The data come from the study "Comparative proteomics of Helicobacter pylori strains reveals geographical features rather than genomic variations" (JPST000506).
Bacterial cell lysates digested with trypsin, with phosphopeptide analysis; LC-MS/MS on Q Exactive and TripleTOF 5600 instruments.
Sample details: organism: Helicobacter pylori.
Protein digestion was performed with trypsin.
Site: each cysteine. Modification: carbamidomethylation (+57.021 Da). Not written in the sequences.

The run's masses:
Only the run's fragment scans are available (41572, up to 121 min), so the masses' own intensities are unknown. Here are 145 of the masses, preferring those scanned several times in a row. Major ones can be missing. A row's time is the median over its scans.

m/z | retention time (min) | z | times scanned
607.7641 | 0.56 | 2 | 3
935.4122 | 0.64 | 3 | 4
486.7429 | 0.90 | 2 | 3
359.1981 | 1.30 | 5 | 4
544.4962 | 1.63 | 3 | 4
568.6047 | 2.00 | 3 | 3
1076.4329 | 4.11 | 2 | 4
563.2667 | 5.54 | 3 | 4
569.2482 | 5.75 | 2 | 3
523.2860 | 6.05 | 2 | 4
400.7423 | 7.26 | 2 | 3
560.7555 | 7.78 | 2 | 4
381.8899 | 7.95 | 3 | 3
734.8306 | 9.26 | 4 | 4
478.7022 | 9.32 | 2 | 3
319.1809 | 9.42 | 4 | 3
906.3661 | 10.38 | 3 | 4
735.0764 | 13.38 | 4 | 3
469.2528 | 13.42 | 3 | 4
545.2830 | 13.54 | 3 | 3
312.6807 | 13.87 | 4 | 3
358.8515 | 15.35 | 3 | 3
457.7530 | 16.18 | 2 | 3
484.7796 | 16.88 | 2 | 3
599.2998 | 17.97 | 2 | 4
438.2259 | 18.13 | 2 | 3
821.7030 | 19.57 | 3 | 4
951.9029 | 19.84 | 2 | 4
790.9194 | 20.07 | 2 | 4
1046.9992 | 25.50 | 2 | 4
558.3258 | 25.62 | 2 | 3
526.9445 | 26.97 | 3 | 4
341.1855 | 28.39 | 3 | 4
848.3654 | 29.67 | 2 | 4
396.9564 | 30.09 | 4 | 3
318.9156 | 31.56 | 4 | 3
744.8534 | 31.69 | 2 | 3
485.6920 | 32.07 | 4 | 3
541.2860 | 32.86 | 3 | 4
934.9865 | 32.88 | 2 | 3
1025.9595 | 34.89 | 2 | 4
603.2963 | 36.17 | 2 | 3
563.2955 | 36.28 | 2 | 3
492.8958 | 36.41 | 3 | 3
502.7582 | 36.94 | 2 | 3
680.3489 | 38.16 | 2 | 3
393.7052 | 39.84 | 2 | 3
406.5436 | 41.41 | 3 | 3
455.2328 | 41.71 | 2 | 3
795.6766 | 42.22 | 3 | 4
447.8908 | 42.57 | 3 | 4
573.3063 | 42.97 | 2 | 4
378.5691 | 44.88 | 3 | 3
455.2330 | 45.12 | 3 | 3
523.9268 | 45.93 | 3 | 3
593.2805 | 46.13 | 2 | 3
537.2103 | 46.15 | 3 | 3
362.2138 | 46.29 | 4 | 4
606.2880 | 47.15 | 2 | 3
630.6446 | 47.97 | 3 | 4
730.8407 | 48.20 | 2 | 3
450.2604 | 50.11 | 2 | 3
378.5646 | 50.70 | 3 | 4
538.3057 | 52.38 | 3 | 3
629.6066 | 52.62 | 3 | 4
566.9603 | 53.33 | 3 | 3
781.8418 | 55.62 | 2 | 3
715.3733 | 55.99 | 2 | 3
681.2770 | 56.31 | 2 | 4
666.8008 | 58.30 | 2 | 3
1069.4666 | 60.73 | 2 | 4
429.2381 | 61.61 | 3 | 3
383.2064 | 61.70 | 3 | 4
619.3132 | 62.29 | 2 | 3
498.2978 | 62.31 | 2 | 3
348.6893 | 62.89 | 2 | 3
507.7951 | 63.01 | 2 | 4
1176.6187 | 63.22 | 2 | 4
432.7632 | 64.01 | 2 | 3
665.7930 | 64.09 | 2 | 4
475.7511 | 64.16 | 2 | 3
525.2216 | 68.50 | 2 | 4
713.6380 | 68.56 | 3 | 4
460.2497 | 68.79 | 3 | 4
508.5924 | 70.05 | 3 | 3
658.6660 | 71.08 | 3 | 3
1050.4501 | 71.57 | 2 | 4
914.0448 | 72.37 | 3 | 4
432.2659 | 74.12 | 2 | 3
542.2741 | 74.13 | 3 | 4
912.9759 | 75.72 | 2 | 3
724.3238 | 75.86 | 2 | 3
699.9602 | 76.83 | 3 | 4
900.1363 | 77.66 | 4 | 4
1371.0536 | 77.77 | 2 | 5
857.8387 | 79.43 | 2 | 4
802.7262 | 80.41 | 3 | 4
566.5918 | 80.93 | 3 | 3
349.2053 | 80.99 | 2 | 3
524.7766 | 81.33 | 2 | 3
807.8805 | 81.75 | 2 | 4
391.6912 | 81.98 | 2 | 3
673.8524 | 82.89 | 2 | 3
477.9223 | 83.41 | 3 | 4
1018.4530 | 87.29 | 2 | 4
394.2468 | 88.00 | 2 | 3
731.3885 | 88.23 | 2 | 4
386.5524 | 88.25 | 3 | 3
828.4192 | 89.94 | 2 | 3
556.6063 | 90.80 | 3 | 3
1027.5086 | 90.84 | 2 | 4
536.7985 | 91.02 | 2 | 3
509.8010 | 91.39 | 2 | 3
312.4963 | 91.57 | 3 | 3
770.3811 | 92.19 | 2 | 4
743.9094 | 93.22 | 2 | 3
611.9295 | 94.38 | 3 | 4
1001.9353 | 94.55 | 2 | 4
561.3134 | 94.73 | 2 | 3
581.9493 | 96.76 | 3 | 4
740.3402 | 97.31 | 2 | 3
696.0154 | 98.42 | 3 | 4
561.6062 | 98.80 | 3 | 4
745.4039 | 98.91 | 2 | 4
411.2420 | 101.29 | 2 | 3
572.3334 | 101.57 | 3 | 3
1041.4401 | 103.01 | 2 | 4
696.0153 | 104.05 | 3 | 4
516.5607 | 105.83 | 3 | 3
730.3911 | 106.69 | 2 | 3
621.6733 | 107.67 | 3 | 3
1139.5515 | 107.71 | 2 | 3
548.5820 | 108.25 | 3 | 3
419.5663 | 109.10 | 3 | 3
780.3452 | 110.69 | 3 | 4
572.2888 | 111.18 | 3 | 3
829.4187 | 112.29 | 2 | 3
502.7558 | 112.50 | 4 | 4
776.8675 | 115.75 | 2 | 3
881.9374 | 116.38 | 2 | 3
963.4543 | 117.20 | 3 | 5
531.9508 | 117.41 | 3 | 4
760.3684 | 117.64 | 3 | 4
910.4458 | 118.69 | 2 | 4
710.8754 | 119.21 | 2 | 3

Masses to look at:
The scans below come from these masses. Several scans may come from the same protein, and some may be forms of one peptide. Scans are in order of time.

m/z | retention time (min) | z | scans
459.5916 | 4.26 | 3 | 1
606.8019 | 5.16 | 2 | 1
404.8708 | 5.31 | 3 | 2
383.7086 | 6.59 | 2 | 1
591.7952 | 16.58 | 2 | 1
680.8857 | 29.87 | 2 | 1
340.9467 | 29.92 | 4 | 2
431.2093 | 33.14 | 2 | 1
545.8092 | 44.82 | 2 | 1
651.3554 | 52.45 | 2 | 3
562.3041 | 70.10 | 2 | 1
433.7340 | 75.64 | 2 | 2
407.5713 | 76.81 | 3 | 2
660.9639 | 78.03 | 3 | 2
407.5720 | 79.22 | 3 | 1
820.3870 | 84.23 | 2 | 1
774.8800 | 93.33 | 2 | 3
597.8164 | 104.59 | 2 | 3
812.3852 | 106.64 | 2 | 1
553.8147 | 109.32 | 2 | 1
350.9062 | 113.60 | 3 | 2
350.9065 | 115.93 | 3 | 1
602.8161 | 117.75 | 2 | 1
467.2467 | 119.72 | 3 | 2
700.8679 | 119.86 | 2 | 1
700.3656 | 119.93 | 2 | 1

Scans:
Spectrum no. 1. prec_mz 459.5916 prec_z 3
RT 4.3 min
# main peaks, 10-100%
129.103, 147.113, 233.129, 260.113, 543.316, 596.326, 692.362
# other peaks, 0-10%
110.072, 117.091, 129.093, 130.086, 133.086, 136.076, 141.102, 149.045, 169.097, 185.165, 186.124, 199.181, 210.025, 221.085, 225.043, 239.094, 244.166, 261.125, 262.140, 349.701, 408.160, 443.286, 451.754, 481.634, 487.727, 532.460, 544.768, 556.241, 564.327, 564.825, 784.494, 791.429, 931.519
Call: GKPYM(ox)LKPALDK - very high, 99%
From: Acetyl-coenzyme A synthetase (acsA, O25686)
Ion assignments: {"129.103": "y(1)-18", "130.086": "y(1)-17", "133.086": "b(3)-18^2+", "136.076": "imm(Y)", "147.113": "y(1)", "169.097": "b(2)-17", "186.124": "b(2)", "262.140": "y(2)", "408.160": "PYM(ox) internal", "543.316": "y(5)", "564.327": "y(10)-64^2+", "564.825": "y(10)-64^2+ isotope", "596.326": "y(10)^2+", "784.494": "y(7)"}

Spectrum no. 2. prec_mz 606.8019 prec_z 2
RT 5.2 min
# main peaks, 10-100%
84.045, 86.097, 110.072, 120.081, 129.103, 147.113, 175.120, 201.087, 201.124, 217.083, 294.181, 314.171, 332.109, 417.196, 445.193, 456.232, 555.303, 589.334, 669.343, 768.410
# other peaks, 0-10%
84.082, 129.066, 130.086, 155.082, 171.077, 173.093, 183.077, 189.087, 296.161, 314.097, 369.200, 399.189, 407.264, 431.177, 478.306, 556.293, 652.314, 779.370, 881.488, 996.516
Call: TDDIVNVSGHR - very high, 99%
From: Acetyl-coenzyme A synthetase (acsA, O25686)
Ion assignments: {"86.097": "imm(L/I)", "110.072": "imm(H)", "175.120": "y(1)", "189.087": "a(2)", "217.083": "b(2)", "314.097": "b(3)-18", "332.109": "b(3)", "369.200": "y(3)", "417.196": "a(4)", "445.193": "b(4)", "456.232": "y(4)", "555.303": "y(5)", "652.314": "y(6)-17", "669.343": "y(6)", "768.410": "y(7)", "881.488": "y(8)", "996.516": "y(9)"}

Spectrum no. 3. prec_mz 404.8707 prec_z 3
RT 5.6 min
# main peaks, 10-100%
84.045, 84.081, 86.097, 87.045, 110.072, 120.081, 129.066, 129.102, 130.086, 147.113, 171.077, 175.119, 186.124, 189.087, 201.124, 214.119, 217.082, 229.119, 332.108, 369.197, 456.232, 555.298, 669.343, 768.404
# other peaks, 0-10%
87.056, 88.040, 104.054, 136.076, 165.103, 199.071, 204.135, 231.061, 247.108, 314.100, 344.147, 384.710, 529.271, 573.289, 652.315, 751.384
Same neutral mass as scan 2, at another charge and at about the same time. Recurring here: scan 2's b(2), b(3), y(1), y(3), y(4), y(5), y(6) and y(7).
Call: TDDIVNVSGHR - very high, 99%
From: Acetyl-coenzyme A synthetase (acsA, O25686)
Ion assignments: {"86.097": "imm(L/I)", "87.056": "imm(N)", "88.040": "imm(D)", "110.072": "imm(H)", "175.119": "y(1)", "186.124": "VN-28 internal", "189.087": "a(2)", "199.071": "b(2)-18", "201.124": "DI-28 internal", "214.119": "VN internal", "217.082": "b(2)", "229.119": "DI internal", "231.061": "DD internal", "314.100": "b(3)-18", "332.108": "b(3)", "344.147": "DDI internal", "369.197": "y(3)", "384.710": "y(7)^2+", "456.232": "y(4)", "555.298": "y(5)", "652.315": "y(6)-17", "669.343": "y(6)", "751.384": "y(7)-17", "768.404": "y(7)"}

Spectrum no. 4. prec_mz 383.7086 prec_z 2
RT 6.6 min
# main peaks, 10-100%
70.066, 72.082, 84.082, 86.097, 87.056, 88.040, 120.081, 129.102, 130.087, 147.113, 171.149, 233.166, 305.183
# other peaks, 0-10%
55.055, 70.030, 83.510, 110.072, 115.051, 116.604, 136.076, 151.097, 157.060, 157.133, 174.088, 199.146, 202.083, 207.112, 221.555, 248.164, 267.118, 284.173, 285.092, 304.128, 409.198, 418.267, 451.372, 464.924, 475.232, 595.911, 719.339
Call: NSFLGTK - very high, 98%
From: a variant or close relative of D-alanine--D-alanine ligase (ddl, A0ABD7CEV4)
Ion assignments: {"84.082": "imm(K-17)", "86.097": "imm(L/I)", "87.056": "a(1)", "120.081": "imm(F)", "129.102": "y(1)-18", "130.087": "y(1)-17", "147.113": "y(1)", "174.088": "a(2)", "202.083": "b(2)", "248.164": "y(2)", "305.183": "y(3)", "418.267": "y(4)"}

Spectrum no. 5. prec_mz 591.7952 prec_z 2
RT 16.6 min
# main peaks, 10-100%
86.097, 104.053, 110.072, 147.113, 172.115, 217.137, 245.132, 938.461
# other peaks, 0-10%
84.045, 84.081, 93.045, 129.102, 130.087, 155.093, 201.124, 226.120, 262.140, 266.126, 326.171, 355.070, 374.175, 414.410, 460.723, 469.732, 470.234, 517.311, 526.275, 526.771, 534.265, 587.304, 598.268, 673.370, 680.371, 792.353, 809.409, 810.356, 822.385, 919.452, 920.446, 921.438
Call: MIEEYRVDK - very high, 99%
From: Acetyl-coenzyme A synthetase (acsA, O25686)
Ion assignments: {"84.045": "imm(E-18)", "84.081": "imm(K-17)", "86.097": "imm(L/I)", "104.053": "imm(M)", "129.102": "y(1)-18", "130.087": "y(1)-17", "147.113": "y(1)", "217.137": "a(2)", "245.132": "b(2)", "262.140": "y(2)", "374.175": "b(3)", "460.723": "y(7)-18^2+", "469.732": "y(7)^2+", "470.234": "y(7)^2+ isotope", "517.311": "y(4)", "526.275": "y(8)^2+", "534.265": "YRVD internal", "680.371": "y(5)", "809.409": "y(6)", "822.385": "b(6)", "920.446": "y(7)-18", "921.438": "b(7)", "938.461": "y(7)"}

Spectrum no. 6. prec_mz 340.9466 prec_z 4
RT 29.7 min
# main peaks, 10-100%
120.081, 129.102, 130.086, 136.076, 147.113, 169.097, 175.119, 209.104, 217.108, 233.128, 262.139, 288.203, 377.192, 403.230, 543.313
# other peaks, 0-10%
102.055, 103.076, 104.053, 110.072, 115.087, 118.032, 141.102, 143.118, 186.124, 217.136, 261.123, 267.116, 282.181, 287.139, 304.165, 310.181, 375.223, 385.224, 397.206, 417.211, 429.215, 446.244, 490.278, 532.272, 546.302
Compared with scan 1, this peptide measures about 16.00 Da lighter. The peaks in common include that scan's b(2), y(1), y(2) and y(5).
Call: GKPYMLKPALDK - very high, 99%
From: Acetyl-coenzyme A synthetase (acsA, O25686)
Ion assignments: {"104.053": "imm(M)", "129.102": "y(1)-18", "130.086": "y(1)-17", "136.076": "imm(Y)", "147.113": "y(1)", "169.097": "b(2)-17", "186.124": "b(2)", "262.139": "y(2)", "282.181": "PAL internal", "375.223": "y(3)", "397.206": "PALD internal", "429.215": "b(4)-17", "446.244": "b(4)", "543.313": "y(5)"}

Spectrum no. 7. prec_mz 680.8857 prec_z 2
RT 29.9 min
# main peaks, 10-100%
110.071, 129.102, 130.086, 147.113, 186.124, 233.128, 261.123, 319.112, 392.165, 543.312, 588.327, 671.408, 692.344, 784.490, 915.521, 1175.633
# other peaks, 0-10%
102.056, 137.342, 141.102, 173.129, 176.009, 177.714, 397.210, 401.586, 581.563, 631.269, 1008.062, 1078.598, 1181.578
Same neutral mass as scan 6, in a different charge state and at about the same time. The peaks in common include that scan's b(2), y(1) and y(5).
Call: GKPYMLKPALDK - very high, 99%
From: Acetyl-coenzyme A synthetase (acsA, O25686)
Ion assignments: {"129.102": "y(1)-18", "130.086": "y(1)-17", "147.113": "y(1)", "186.124": "b(2)", "233.128": "PY-28 internal", "261.123": "PY internal", "392.165": "PYM internal", "397.210": "PALD internal", "543.312": "y(5)", "588.327": "y(10)^2+", "671.408": "y(6)", "784.490": "y(7)", "1078.598": "y(9)"}

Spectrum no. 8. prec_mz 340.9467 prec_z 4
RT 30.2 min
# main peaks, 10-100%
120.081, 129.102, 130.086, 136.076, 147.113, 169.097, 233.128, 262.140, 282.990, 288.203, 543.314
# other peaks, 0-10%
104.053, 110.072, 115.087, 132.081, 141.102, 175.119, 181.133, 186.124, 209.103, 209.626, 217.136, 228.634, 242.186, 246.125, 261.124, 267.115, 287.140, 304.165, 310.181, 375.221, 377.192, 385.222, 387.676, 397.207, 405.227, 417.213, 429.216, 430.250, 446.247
The same precursor as scan 6. The peaks in common include that scan's b(2), y(1), y(2), y(3) and y(5).
Call: GKPYMLKPALDK - very high, 99%
From: Acetyl-coenzyme A synthetase (acsA, O25686)
Ion assignments: {"104.053": "imm(M)", "129.102": "y(1)-18", "130.086": "y(1)-17", "136.076": "imm(Y)", "147.113": "y(1)", "169.097": "b(2)-17", "186.124": "b(2)", "262.140": "y(2)", "375.221": "y(3)", "397.207": "PALD internal", "429.216": "b(4)-17", "543.314": "y(5)"}

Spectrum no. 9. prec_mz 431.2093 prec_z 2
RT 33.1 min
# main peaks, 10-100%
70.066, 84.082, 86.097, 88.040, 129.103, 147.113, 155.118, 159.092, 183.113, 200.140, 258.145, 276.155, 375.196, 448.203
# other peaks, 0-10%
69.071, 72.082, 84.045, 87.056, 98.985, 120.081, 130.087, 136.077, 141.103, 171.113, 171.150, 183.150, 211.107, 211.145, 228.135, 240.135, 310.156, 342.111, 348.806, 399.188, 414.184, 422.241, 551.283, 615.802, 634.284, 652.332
Call: NIWGDEK - high, 95%
From: Acetyl-coenzyme A synthetase (acsA, O25686)
Ion assignments: {"84.045": "imm(E-18)", "84.082": "imm(K-17)", "86.097": "imm(L/I)", "87.056": "a(1)", "88.040": "imm(D)", "129.103": "y(1)-18", "130.087": "y(1)-17", "147.113": "y(1)", "159.092": "imm(W)", "200.140": "a(2)", "211.107": "b(2)-17", "228.135": "b(2)", "258.145": "y(2)-18", "276.155": "y(2)", "448.203": "y(4)", "634.284": "y(5)"}

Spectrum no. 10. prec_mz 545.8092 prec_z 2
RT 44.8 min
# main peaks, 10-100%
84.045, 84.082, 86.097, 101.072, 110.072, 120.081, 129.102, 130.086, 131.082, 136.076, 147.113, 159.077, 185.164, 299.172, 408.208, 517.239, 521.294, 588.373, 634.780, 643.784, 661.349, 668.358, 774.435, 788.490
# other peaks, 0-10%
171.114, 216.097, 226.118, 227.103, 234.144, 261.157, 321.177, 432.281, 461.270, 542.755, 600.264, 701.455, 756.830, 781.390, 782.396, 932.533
Call: SAGSSLGVSVVK - very high, 99%
From: a variant or close relative of D-alanine--D-alanine ligase (ddl, A0ABD7CEV4)
Ion assignments: {"84.082": "imm(K-17)", "86.097": "imm(L/I)", "129.102": "y(1)-18", "130.086": "y(1)-17", "131.082": "a(2)", "147.113": "y(1)", "159.077": "b(2)", "216.097": "b(3)", "432.281": "y(4)", "588.373": "y(6)", "701.455": "y(7)", "788.490": "y(8)", "932.533": "y(10)"}

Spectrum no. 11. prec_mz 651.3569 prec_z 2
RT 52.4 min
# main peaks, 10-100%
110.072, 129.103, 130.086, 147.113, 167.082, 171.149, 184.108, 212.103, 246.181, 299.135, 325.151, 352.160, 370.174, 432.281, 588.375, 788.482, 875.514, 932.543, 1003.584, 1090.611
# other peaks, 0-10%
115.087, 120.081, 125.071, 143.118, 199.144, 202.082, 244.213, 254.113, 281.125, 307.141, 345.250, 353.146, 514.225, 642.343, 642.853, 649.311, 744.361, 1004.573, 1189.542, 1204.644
Relative to scan 10, this peptide measures about 211.10 Da heavier. The peaks in common include that scan's y(1), y(4), y(6), y(8) and y(10). Moved by the same mass: scan 10's b(2) to 370.174 (b(4) here).
Call: PNSAGSSLGVSVVK - high, 90% / PSNAGSSLGVSVVK - very low, 10%
From: a variant or close relative of D-alanine--D-alanine ligase (ddl, A0ABD7CEV4)
Ion assignments, assuming the first: {"129.103": "y(1)-18", "130.086": "y(1)-17", "147.113": "y(1)", "171.149": "VV-28 internal", "184.108": "a(2)", "199.144": "VV internal", "202.082": "NS internal", "212.103": "b(2)", "246.181": "y(2)", "281.125": "b(3)-18", "299.135": "b(3)", "345.250": "y(3)", "352.160": "b(4)-18", "353.146": "b(4)-17", "370.174": "b(4)", "432.281": "y(4)", "514.225": "b(6)", "588.375": "y(6)", "642.343": "precursor-18^2+", "642.853": "precursor-17^2+", "788.482": "y(8)", "875.514": "y(9)", "932.543": "y(10)", "1003.584": "y(11)", "1090.611": "y(12)", "1204.644": "y(13)"}

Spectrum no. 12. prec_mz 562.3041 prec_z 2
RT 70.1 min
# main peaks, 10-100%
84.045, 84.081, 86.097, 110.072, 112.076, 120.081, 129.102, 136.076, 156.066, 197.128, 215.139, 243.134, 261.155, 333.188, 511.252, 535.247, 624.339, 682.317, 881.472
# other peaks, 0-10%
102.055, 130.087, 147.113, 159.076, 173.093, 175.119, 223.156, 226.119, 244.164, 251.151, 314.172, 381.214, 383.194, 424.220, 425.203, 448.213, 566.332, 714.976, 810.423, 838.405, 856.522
Call: IEASVLSYNK - very high, 99%
From: D-alanine--D-alanine ligase (ddl, A0ABD7CEV4)
Ion assignments: {"84.045": "imm(E-18)", "84.081": "imm(K-17)", "86.097": "imm(L/I)", "102.055": "imm(E)", "129.102": "y(1)-18", "130.087": "y(1)-17", "136.076": "imm(Y)", "147.113": "y(1)", "159.076": "AS internal", "215.139": "a(2)", "243.134": "b(2)", "261.155": "y(2)", "314.172": "b(3)", "383.194": "b(4)-18", "424.220": "y(3)", "511.252": "y(4)", "624.339": "y(5)", "881.472": "y(8)"}

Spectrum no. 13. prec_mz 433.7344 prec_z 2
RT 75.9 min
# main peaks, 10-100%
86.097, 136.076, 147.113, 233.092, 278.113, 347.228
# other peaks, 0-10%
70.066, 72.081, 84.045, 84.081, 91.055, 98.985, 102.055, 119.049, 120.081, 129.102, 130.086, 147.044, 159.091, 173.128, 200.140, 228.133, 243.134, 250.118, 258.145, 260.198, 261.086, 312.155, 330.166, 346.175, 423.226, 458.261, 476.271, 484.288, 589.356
Call: YNLESLK - very high, 99%
From: Acetyl-coenzyme A synthetase (acsA, O25686)
Ion assignments: {"84.045": "imm(E-18)", "84.081": "imm(K-17)", "86.097": "imm(L/I)", "102.055": "imm(E)", "129.102": "y(1)-18", "130.086": "y(1)-17", "136.076": "imm(Y)", "147.113": "y(1)", "200.140": "NL-28 internal", "228.133": "NL internal", "243.134": "LE internal", "250.118": "a(2)", "260.198": "y(2)", "261.086": "b(2)-17", "278.113": "b(2)", "312.155": "LES-18 internal", "330.166": "LES internal", "347.228": "y(3)", "458.261": "y(4)-18", "476.271": "y(4)", "589.356": "y(5)"}

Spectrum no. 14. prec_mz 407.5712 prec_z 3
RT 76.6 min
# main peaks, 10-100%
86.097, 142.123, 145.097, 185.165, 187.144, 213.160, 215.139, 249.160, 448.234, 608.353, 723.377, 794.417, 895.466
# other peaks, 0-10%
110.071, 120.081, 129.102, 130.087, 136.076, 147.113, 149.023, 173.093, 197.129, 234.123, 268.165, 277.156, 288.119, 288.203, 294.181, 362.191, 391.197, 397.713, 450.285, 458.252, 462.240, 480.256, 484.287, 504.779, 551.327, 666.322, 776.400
Call: LVITADGTFRK - very high, 98%
From: Acetyl-coenzyme A synthetase (acsA, O25686)
Ion assignments: {"86.097": "imm(L/I)", "120.081": "imm(F)", "129.102": "y(1)-18", "130.087": "y(1)-17", "145.097": "TA-28 internal", "147.113": "y(1)", "173.093": "TA internal", "185.165": "a(2)", "187.144": "IT-28 internal", "197.129": "IT-18 internal", "213.160": "b(2)", "215.139": "IT internal", "288.119": "TAD internal", "362.191": "y(6)^2+", "397.713": "y(7)^2+", "448.234": "y(8)^2+", "450.285": "y(3)", "504.779": "y(9)^2+", "551.327": "y(4)", "608.353": "y(5)", "723.377": "y(6)", "776.400": "y(7)-18", "794.417": "y(7)", "895.466": "y(8)"}

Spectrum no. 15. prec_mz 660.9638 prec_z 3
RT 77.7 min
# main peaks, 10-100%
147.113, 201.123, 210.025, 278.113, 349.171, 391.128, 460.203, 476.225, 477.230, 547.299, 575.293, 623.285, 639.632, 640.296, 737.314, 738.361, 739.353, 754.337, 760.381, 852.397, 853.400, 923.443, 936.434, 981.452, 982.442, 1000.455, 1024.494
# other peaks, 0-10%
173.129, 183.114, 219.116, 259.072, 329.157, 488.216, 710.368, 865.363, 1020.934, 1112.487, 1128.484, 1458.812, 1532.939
Call: GRDFVYNEM(ox)VNYQSDK - very high, 99%
From: Acetyl-coenzyme A synthetase (acsA, O25686)
Ion assignments: {"147.113": "y(1)", "278.113": "YN internal", "329.157": "b(3)", "349.171": "y(3)", "391.128": "NEM(ox) internal", "460.203": "y(4)-17", "476.225": "b(4)", "477.230": "y(4)", "547.299": "a(5)", "575.293": "b(5)", "639.632": "precursor-64^3+", "640.296": "y(5)", "710.368": "a(6)", "737.314": "y(6)-17", "738.361": "b(6)", "754.337": "y(6)", "852.397": "b(7)", "853.400": "y(7)", "981.452": "b(8)", "982.442": "y(8)-18", "1000.455": "y(8)", "1128.484": "b(9)"}

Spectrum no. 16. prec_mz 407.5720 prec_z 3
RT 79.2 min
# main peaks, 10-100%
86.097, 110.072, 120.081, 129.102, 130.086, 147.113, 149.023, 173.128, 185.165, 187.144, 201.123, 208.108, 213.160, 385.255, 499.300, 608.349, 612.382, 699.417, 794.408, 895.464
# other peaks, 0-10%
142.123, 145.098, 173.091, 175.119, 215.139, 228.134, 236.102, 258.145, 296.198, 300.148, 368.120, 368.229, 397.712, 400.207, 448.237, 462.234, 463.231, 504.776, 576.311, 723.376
Same precursor as scan 14, but 3 min later. The peaks in common include scan 14's y(1), y(5), y(6), y(7), y(7)^2+, y(8), y(8)^2+ and y(9)^2+.
Call: LVITADGTFRK - very high, 99%
From: Acetyl-coenzyme A synthetase (acsA, O25686)
Ion assignments: {"86.097": "imm(L/I)", "120.081": "imm(F)", "129.102": "y(1)-18", "130.086": "y(1)-17", "145.098": "TA-28 internal", "147.113": "y(1)", "173.091": "TA internal", "185.165": "a(2)", "187.144": "IT-28 internal", "213.160": "b(2)", "215.139": "IT internal", "397.712": "y(7)^2+", "448.237": "y(8)^2+", "504.776": "y(9)^2+", "608.349": "y(5)", "723.376": "y(6)", "794.408": "y(7)", "895.464": "y(8)"}
Likely co-fragmented peptide: LSLNPIR [z=2] - y(1) 175.119, b(2) 201.123, y(3) 385.255, y(4) 499.300, y(5) 612.382, y(6) 699.417

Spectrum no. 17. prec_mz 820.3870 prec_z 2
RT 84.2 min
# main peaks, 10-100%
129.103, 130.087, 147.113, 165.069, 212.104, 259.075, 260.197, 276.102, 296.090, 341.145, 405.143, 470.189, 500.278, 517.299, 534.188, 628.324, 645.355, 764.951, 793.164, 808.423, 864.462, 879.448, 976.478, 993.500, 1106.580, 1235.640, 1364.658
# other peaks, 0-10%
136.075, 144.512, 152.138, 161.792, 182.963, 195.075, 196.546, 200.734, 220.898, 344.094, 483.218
Call: M(ox)QEELNAYQQEIK - very high, 99%
From: Uncharacterized protein (HGK51_04235, A0ABD7CCE2)
Ion assignments: {"129.103": "y(1)-18", "130.087": "y(1)-17", "136.075": "imm(Y)", "147.113": "y(1)", "212.104": "b(2)-64", "259.075": "b(2)-17", "260.197": "y(2)", "276.102": "b(2)", "341.145": "b(3)-64", "405.143": "b(3)", "470.189": "b(4)-64", "500.278": "y(4)-17", "517.299": "y(4)", "534.188": "b(4)", "628.324": "y(5)-17", "645.355": "y(5)", "808.423": "y(6)", "879.448": "y(7)", "976.478": "y(8)-17", "993.500": "y(8)", "1106.580": "y(9)", "1235.640": "y(10)", "1364.658": "y(11)"}

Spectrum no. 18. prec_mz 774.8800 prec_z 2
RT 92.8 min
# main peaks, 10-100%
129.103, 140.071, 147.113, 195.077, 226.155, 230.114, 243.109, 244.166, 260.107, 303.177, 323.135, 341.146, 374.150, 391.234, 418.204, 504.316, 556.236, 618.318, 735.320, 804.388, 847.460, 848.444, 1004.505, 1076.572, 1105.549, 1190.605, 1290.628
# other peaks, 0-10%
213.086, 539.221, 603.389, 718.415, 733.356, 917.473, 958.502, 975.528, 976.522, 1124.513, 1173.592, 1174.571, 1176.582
Call: ETQNTQEDVIFPK - very high, 99%
From: Uncharacterized protein (HGK51_04235, A0ABD7CCE2)
Ion assignments: {"129.103": "y(1)-18", "147.113": "y(1)", "213.086": "b(2)-18", "226.155": "y(2)-18", "230.114": "TQ internal", "243.109": "QN internal", "244.166": "y(2)", "341.146": "b(3)-18", "391.234": "y(3)", "504.316": "y(4)", "556.236": "b(5)-18", "603.389": "y(5)", "718.415": "y(6)", "847.460": "y(7)", "958.502": "y(8)-17", "975.528": "y(8)", "1076.572": "y(9)", "1173.592": "y(10)-17", "1190.605": "y(10)"}

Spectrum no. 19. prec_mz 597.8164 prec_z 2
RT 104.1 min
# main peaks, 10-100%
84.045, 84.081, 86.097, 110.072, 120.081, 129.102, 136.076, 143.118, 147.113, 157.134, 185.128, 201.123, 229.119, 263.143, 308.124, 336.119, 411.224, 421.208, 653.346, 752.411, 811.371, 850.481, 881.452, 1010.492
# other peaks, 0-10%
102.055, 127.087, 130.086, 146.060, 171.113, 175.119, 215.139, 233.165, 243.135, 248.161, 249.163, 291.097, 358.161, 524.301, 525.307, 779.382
Call: ALEEVEIYTK - very high, 99%
From: Uncharacterized protein (HGK51_04235, A0ABD7CCE2)
Ion assignments: {"84.045": "imm(E-18)", "84.081": "imm(K-17)", "86.097": "imm(L/I)", "102.055": "imm(E)", "129.102": "y(1)-18", "130.086": "y(1)-17", "136.076": "imm(Y)", "147.113": "y(1)", "157.134": "a(2)", "185.128": "b(2)", "201.123": "EV-28 internal", "229.119": "EV internal", "248.161": "y(2)", "358.161": "EEV internal", "411.224": "y(3)", "524.301": "y(4)", "653.346": "y(5)", "752.411": "y(6)", "881.452": "y(7)", "1010.492": "y(8)"}

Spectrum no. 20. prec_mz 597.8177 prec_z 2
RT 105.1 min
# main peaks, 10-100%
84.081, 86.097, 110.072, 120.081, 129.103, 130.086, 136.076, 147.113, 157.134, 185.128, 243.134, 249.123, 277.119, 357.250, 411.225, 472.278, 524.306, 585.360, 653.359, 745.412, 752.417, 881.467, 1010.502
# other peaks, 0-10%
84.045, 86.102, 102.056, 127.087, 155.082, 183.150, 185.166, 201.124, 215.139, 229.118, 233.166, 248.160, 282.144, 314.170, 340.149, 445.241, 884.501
Same precursor as scan 19. Recurring here: scan 19's y(1), y(2), y(3), y(4), y(5), y(6), y(7) and y(8).
Call: ALEEVEIYTK - very high, 99%
From: Uncharacterized protein (HGK51_04235, A0ABD7CCE2)
Ion assignments: {"84.045": "imm(E-18)", "84.081": "imm(K-17)", "86.097": "imm(L/I)", "102.056": "imm(E)", "129.103": "y(1)-18", "130.086": "y(1)-17", "136.076": "imm(Y)", "147.113": "y(1)", "157.134": "a(2)", "185.128": "b(2)", "201.124": "EV-28 internal", "215.139": "LE-28 internal", "229.118": "EV internal", "243.134": "LE internal", "248.160": "y(2)", "314.170": "b(3)", "411.225": "y(3)", "524.306": "y(4)", "653.359": "y(5)", "752.417": "y(6)", "881.467": "y(7)", "1010.502": "y(8)"}

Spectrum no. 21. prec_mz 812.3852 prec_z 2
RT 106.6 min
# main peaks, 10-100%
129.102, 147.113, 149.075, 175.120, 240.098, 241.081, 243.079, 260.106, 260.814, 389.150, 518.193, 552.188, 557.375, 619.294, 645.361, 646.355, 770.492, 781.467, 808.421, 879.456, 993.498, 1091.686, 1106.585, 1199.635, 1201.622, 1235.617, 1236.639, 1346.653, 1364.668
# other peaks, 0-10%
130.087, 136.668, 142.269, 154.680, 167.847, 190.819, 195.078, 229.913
Relative to scan 17, this peptide measures about 16.00 Da lighter. Recurring here: that scan's y(1), y(5), y(6), y(7), y(8), y(9), y(10) and y(11). Shifted by that mass: scan 17's b(2) to 260.106, b(3) to 389.150, b(4) to 518.193.
Call: MQEELNAYQQEIK - very high, 99%
From: Uncharacterized protein (HGK51_04235, A0ABD7CCE2)
Ion assignments: {"129.102": "y(1)-18", "130.087": "y(1)-17", "147.113": "y(1)", "243.079": "b(2)-17", "260.106": "b(2)", "389.150": "b(3)", "518.193": "b(4)", "645.361": "y(5)", "808.421": "y(6)", "879.456": "y(7)", "993.498": "y(8)", "1106.585": "y(9)", "1235.617": "y(10)", "1346.653": "y(11)-18", "1364.668": "y(11)"}

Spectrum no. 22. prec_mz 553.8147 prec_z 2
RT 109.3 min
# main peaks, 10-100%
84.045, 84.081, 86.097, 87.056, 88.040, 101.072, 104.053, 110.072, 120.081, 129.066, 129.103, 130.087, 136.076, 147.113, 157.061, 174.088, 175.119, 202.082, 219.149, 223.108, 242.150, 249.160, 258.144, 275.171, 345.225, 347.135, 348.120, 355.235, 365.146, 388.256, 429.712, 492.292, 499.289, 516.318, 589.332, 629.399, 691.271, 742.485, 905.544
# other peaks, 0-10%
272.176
Call: NSYLLQIQK - very high, 99%
From: D-alanine--D-alanine ligase (ddl, A0ABD7CEV4)
Ion assignments: {"84.045": "imm(Q-17)", "84.081": "imm(K-17)", "86.097": "imm(L/I)", "87.056": "a(1)", "101.072": "imm(Q)", "129.103": "y(1)-18", "130.087": "y(1)-17", "136.076": "imm(Y)", "147.113": "y(1)", "174.088": "a(2)", "202.082": "b(2)", "242.150": "LQ internal", "258.144": "y(2)-17", "275.171": "y(2)", "347.135": "b(3)-18", "348.120": "b(3)-17", "355.235": "LLQ internal", "365.146": "b(3)", "388.256": "y(3)", "499.289": "y(4)-17", "516.318": "y(4)", "629.399": "y(5)", "742.485": "y(6)", "905.544": "y(7)"}

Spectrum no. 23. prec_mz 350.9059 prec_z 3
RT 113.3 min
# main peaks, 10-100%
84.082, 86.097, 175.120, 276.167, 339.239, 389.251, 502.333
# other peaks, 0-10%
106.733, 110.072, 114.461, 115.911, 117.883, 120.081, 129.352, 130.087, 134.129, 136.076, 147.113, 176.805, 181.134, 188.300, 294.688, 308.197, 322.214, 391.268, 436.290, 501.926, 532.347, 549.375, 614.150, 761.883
Call: KLPPLILTR - very high, 99%
From: D-alanine--D-alanine ligase (ddl, A0ABD7CEV4)
Ion assignments: {"84.082": "imm(K-17)", "86.097": "imm(L/I)", "175.120": "y(1)", "276.167": "y(2)", "308.197": "LPP internal", "322.214": "b(3)-17", "339.239": "b(3)", "389.251": "y(3)", "436.290": "b(4)", "502.333": "y(4)", "532.347": "b(5)-17", "549.375": "b(5)"}

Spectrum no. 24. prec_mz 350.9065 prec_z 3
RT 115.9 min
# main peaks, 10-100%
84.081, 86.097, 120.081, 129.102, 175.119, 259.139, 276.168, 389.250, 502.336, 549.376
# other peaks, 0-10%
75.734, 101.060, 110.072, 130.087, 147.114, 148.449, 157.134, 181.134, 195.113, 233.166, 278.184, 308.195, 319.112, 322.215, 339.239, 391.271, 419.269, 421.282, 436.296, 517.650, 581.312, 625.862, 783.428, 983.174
Same precursor as scan 23, but 3 min later. The peaks in common include scan 23's b(3), b(4), b(5), y(1), y(2), y(3) and y(4).
Call: KLPPLILTR - very high, 99%
From: D-alanine--D-alanine ligase (ddl, A0ABD7CEV4)
Ion assignments: {"84.081": "imm(K-17)", "86.097": "imm(L/I)", "175.119": "y(1)", "195.113": "PP internal", "259.139": "y(2)-17", "276.168": "y(2)", "308.195": "LPP internal", "322.215": "b(3)-17", "339.239": "b(3)", "389.250": "y(3)", "419.269": "b(4)-17", "421.282": "LPPL internal", "436.296": "b(4)", "502.336": "y(4)", "549.376": "b(5)"}

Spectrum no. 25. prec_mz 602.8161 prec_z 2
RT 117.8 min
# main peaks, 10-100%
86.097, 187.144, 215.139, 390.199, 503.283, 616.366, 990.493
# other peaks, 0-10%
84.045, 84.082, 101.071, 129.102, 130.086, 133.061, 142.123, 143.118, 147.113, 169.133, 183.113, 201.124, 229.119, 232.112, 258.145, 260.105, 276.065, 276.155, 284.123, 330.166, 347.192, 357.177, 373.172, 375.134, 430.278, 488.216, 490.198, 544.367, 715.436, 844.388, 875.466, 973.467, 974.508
Call: TLDCVLLNEK - very high, 99%
From: a variant or close relative of D-alanine--D-alanine ligase (ddl, A0ABD7CEV4)
Ion assignments: {"84.045": "imm(E-18)", "84.082": "imm(K-17)", "86.097": "imm(L/I)", "129.102": "y(1)-18", "130.086": "y(1)-17", "147.113": "y(1)", "187.144": "a(2)", "201.124": "LD-28 internal", "215.139": "b(2)", "229.119": "LD internal", "232.112": "CV-28 internal", "258.145": "y(2)-18", "260.105": "CV internal", "276.065": "DC internal", "276.155": "y(2)", "330.166": "b(3)", "357.177": "LNE internal", "373.172": "y(3)-17", "375.134": "DCV internal", "390.199": "y(3)", "488.216": "LDCV internal", "490.198": "b(4)", "503.283": "y(4)", "616.366": "y(5)", "715.436": "y(6)", "875.466": "y(7)", "973.467": "y(8)-17", "990.493": "y(8)"}

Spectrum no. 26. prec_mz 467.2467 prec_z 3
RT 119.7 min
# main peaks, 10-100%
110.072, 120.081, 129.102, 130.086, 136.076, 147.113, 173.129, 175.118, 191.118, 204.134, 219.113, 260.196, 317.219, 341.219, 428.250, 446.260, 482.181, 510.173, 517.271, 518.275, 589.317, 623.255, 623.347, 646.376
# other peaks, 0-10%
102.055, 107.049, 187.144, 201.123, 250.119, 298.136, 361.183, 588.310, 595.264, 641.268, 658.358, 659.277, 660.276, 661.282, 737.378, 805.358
Call: EM(ox)NHILSIEIGK - very high, 99%
From: Acetyl-coenzyme A synthetase (acsA, O25686)
Ion assignments: {"102.055": "a(1)", "110.072": "imm(H)", "129.102": "y(1)-18", "130.086": "y(1)-17", "147.113": "y(1)", "204.134": "y(2)", "317.219": "y(3)", "428.250": "y(4)-18", "446.260": "y(4)", "510.173": "b(4)-18", "623.255": "b(5)-18", "641.268": "b(5)", "646.376": "y(6)"}

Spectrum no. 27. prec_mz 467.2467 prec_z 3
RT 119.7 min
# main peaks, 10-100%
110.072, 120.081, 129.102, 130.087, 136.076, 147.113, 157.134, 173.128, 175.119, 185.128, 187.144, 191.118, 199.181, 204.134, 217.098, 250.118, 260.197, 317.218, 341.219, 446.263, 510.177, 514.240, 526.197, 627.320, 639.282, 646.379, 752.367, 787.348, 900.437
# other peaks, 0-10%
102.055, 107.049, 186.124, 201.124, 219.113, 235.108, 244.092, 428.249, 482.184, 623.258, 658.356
Same precursor as scan 26 and at about the same time. Shared peaks include that scan's y(1), y(2), y(3), y(4) and y(6).
Call: EM(ox)NHILSIEIGK - high, 90%
From: Acetyl-coenzyme A synthetase (acsA, O25686)
Ion assignments: {"102.055": "a(1)", "110.072": "imm(H)", "129.102": "y(1)-18", "130.087": "y(1)-17", "147.113": "y(1)", "186.124": "y(2)-18", "204.134": "y(2)", "317.218": "y(3)", "428.249": "y(4)-18", "446.263": "y(4)", "510.177": "b(4)-18", "623.258": "b(5)-18", "627.320": "b(11)^2+", "646.379": "y(6)"}

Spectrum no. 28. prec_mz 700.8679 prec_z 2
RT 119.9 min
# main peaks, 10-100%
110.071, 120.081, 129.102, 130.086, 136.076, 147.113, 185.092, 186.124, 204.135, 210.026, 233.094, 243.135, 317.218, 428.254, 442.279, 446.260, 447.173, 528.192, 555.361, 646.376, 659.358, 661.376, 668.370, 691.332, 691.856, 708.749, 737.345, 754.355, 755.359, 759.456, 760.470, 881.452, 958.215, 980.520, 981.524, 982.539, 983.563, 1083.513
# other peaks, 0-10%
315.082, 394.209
Call: EM(ox)NHILSIEIGK via the M+1 peak - very high, 98%
From: Acetyl-coenzyme A synthetase (acsA, O25686)
Ion assignments: {"110.071": "imm(H)", "129.102": "y(1)-18", "130.086": "y(1)-17", "147.113": "y(1)", "186.124": "y(2)-18", "204.135": "y(2)", "243.135": "IE internal", "317.218": "y(3)", "428.254": "y(4)-18", "446.260": "y(4)", "528.192": "b(4)", "646.376": "y(6)", "668.370": "precursor-64^2+", "691.856": "precursor-17^2+", "754.355": "b(6)", "755.359": "b(6) isotope", "759.456": "y(7)", "1083.513": "b(9)"}

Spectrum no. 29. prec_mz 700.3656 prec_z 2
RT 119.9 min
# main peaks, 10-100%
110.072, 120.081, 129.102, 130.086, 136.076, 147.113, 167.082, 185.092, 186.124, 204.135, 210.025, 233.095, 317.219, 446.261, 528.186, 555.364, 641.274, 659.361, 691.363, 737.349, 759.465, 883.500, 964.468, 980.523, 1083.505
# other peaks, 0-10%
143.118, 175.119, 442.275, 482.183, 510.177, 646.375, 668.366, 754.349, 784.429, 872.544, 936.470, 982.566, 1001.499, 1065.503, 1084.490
The same neutral mass as scan 26, in a different charge state and at about the same time. The peaks in common include scan 26's b(5), y(1), y(2), y(3), y(4) and y(6).
Call: EM(ox)NHILSIEIGK - very high, 99%
From: Acetyl-coenzyme A synthetase (acsA, O25686)
Ion assignments: {"110.072": "imm(H)", "129.102": "y(1)-18", "130.086": "y(1)-17", "147.113": "y(1)", "186.124": "y(2)-18", "204.135": "y(2)", "317.219": "y(3)", "446.261": "y(4)", "510.177": "b(4)-18", "528.186": "b(4)", "641.274": "b(5)", "646.375": "y(6)", "668.366": "precursor-64^2+", "691.363": "precursor-18^2+", "754.349": "b(6)", "759.465": "y(7)", "872.544": "y(8)", "936.470": "b(8)-18", "1065.503": "b(9)-18", "1083.505": "b(9)"}

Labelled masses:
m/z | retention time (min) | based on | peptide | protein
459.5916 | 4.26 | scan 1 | GKPYM(ox)LKPALDK | acsA
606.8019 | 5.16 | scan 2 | TDDIVNVSGHR | acsA
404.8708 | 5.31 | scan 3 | TDDIVNVSGHR | acsA
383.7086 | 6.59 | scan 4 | NSFLGTK | a variant or close relative of ddl
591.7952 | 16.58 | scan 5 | MIEEYRVDK | acsA
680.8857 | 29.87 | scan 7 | GKPYMLKPALDK | acsA
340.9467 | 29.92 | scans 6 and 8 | GKPYMLKPALDK | acsA
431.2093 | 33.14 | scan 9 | NIWGDEK | acsA
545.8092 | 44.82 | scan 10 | SAGSSLGVSVVK | a variant or close relative of ddl
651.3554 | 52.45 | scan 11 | PNSAGSSLGVSVVK | a variant or close relative of ddl
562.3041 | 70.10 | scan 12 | IEASVLSYNK | ddl
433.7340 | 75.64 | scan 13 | YNLESLK | acsA
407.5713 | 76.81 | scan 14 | LVITADGTFRK | acsA
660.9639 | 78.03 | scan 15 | GRDFVYNEM(ox)VNYQSDK | acsA
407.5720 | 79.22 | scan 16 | LVITADGTFRK | acsA
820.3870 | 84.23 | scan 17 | M(ox)QEELNAYQQEIK | Uncharacterized protein (A0ABD7CCE2)
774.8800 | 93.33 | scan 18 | ETQNTQEDVIFPK | Uncharacterized protein (A0ABD7CCE2)
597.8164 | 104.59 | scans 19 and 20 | ALEEVEIYTK | Uncharacterized protein (A0ABD7CCE2)
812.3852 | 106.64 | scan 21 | MQEELNAYQQEIK | Uncharacterized protein (A0ABD7CCE2)
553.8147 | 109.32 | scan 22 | NSYLLQIQK | ddl
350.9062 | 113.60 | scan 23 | KLPPLILTR | ddl
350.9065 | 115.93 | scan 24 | KLPPLILTR | ddl
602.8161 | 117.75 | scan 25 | TLDCVLLNEK | a variant or close relative of ddl
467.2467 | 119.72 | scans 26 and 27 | EM(ox)NHILSIEIGK | acsA
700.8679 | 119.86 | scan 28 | EM(ox)NHILSIEIGK via the M+1 peak | acsA
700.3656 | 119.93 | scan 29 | EM(ox)NHILSIEIGK | acsA

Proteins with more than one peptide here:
- Scans 1, 2, 3, 5, 6, 7, 8, 9, 13, 14, 15, 16, 26, 27, 28 and 29: 8 peptides of Acetyl-coenzyme A synthetase (acsA, O25686). These scans cover residues 188-210, 238-253, 351-359, 381-387, 482-488, 526-536 and 592-603 of its 662 residues.
- Scans 4, 10, 11, 12, 22, 23, 24 and 25: 7 peptides of D-alanine--D-alanine ligase (ddl, A0ABD7CEV4) or of its close relatives.
- Scans 17, 18, 19, 20 and 21: 3 peptides of Uncharacterized protein (HGK51_04235, A0ABD7CCE2). These scans cover residues 1-13 and 62-84 of its 153 residues.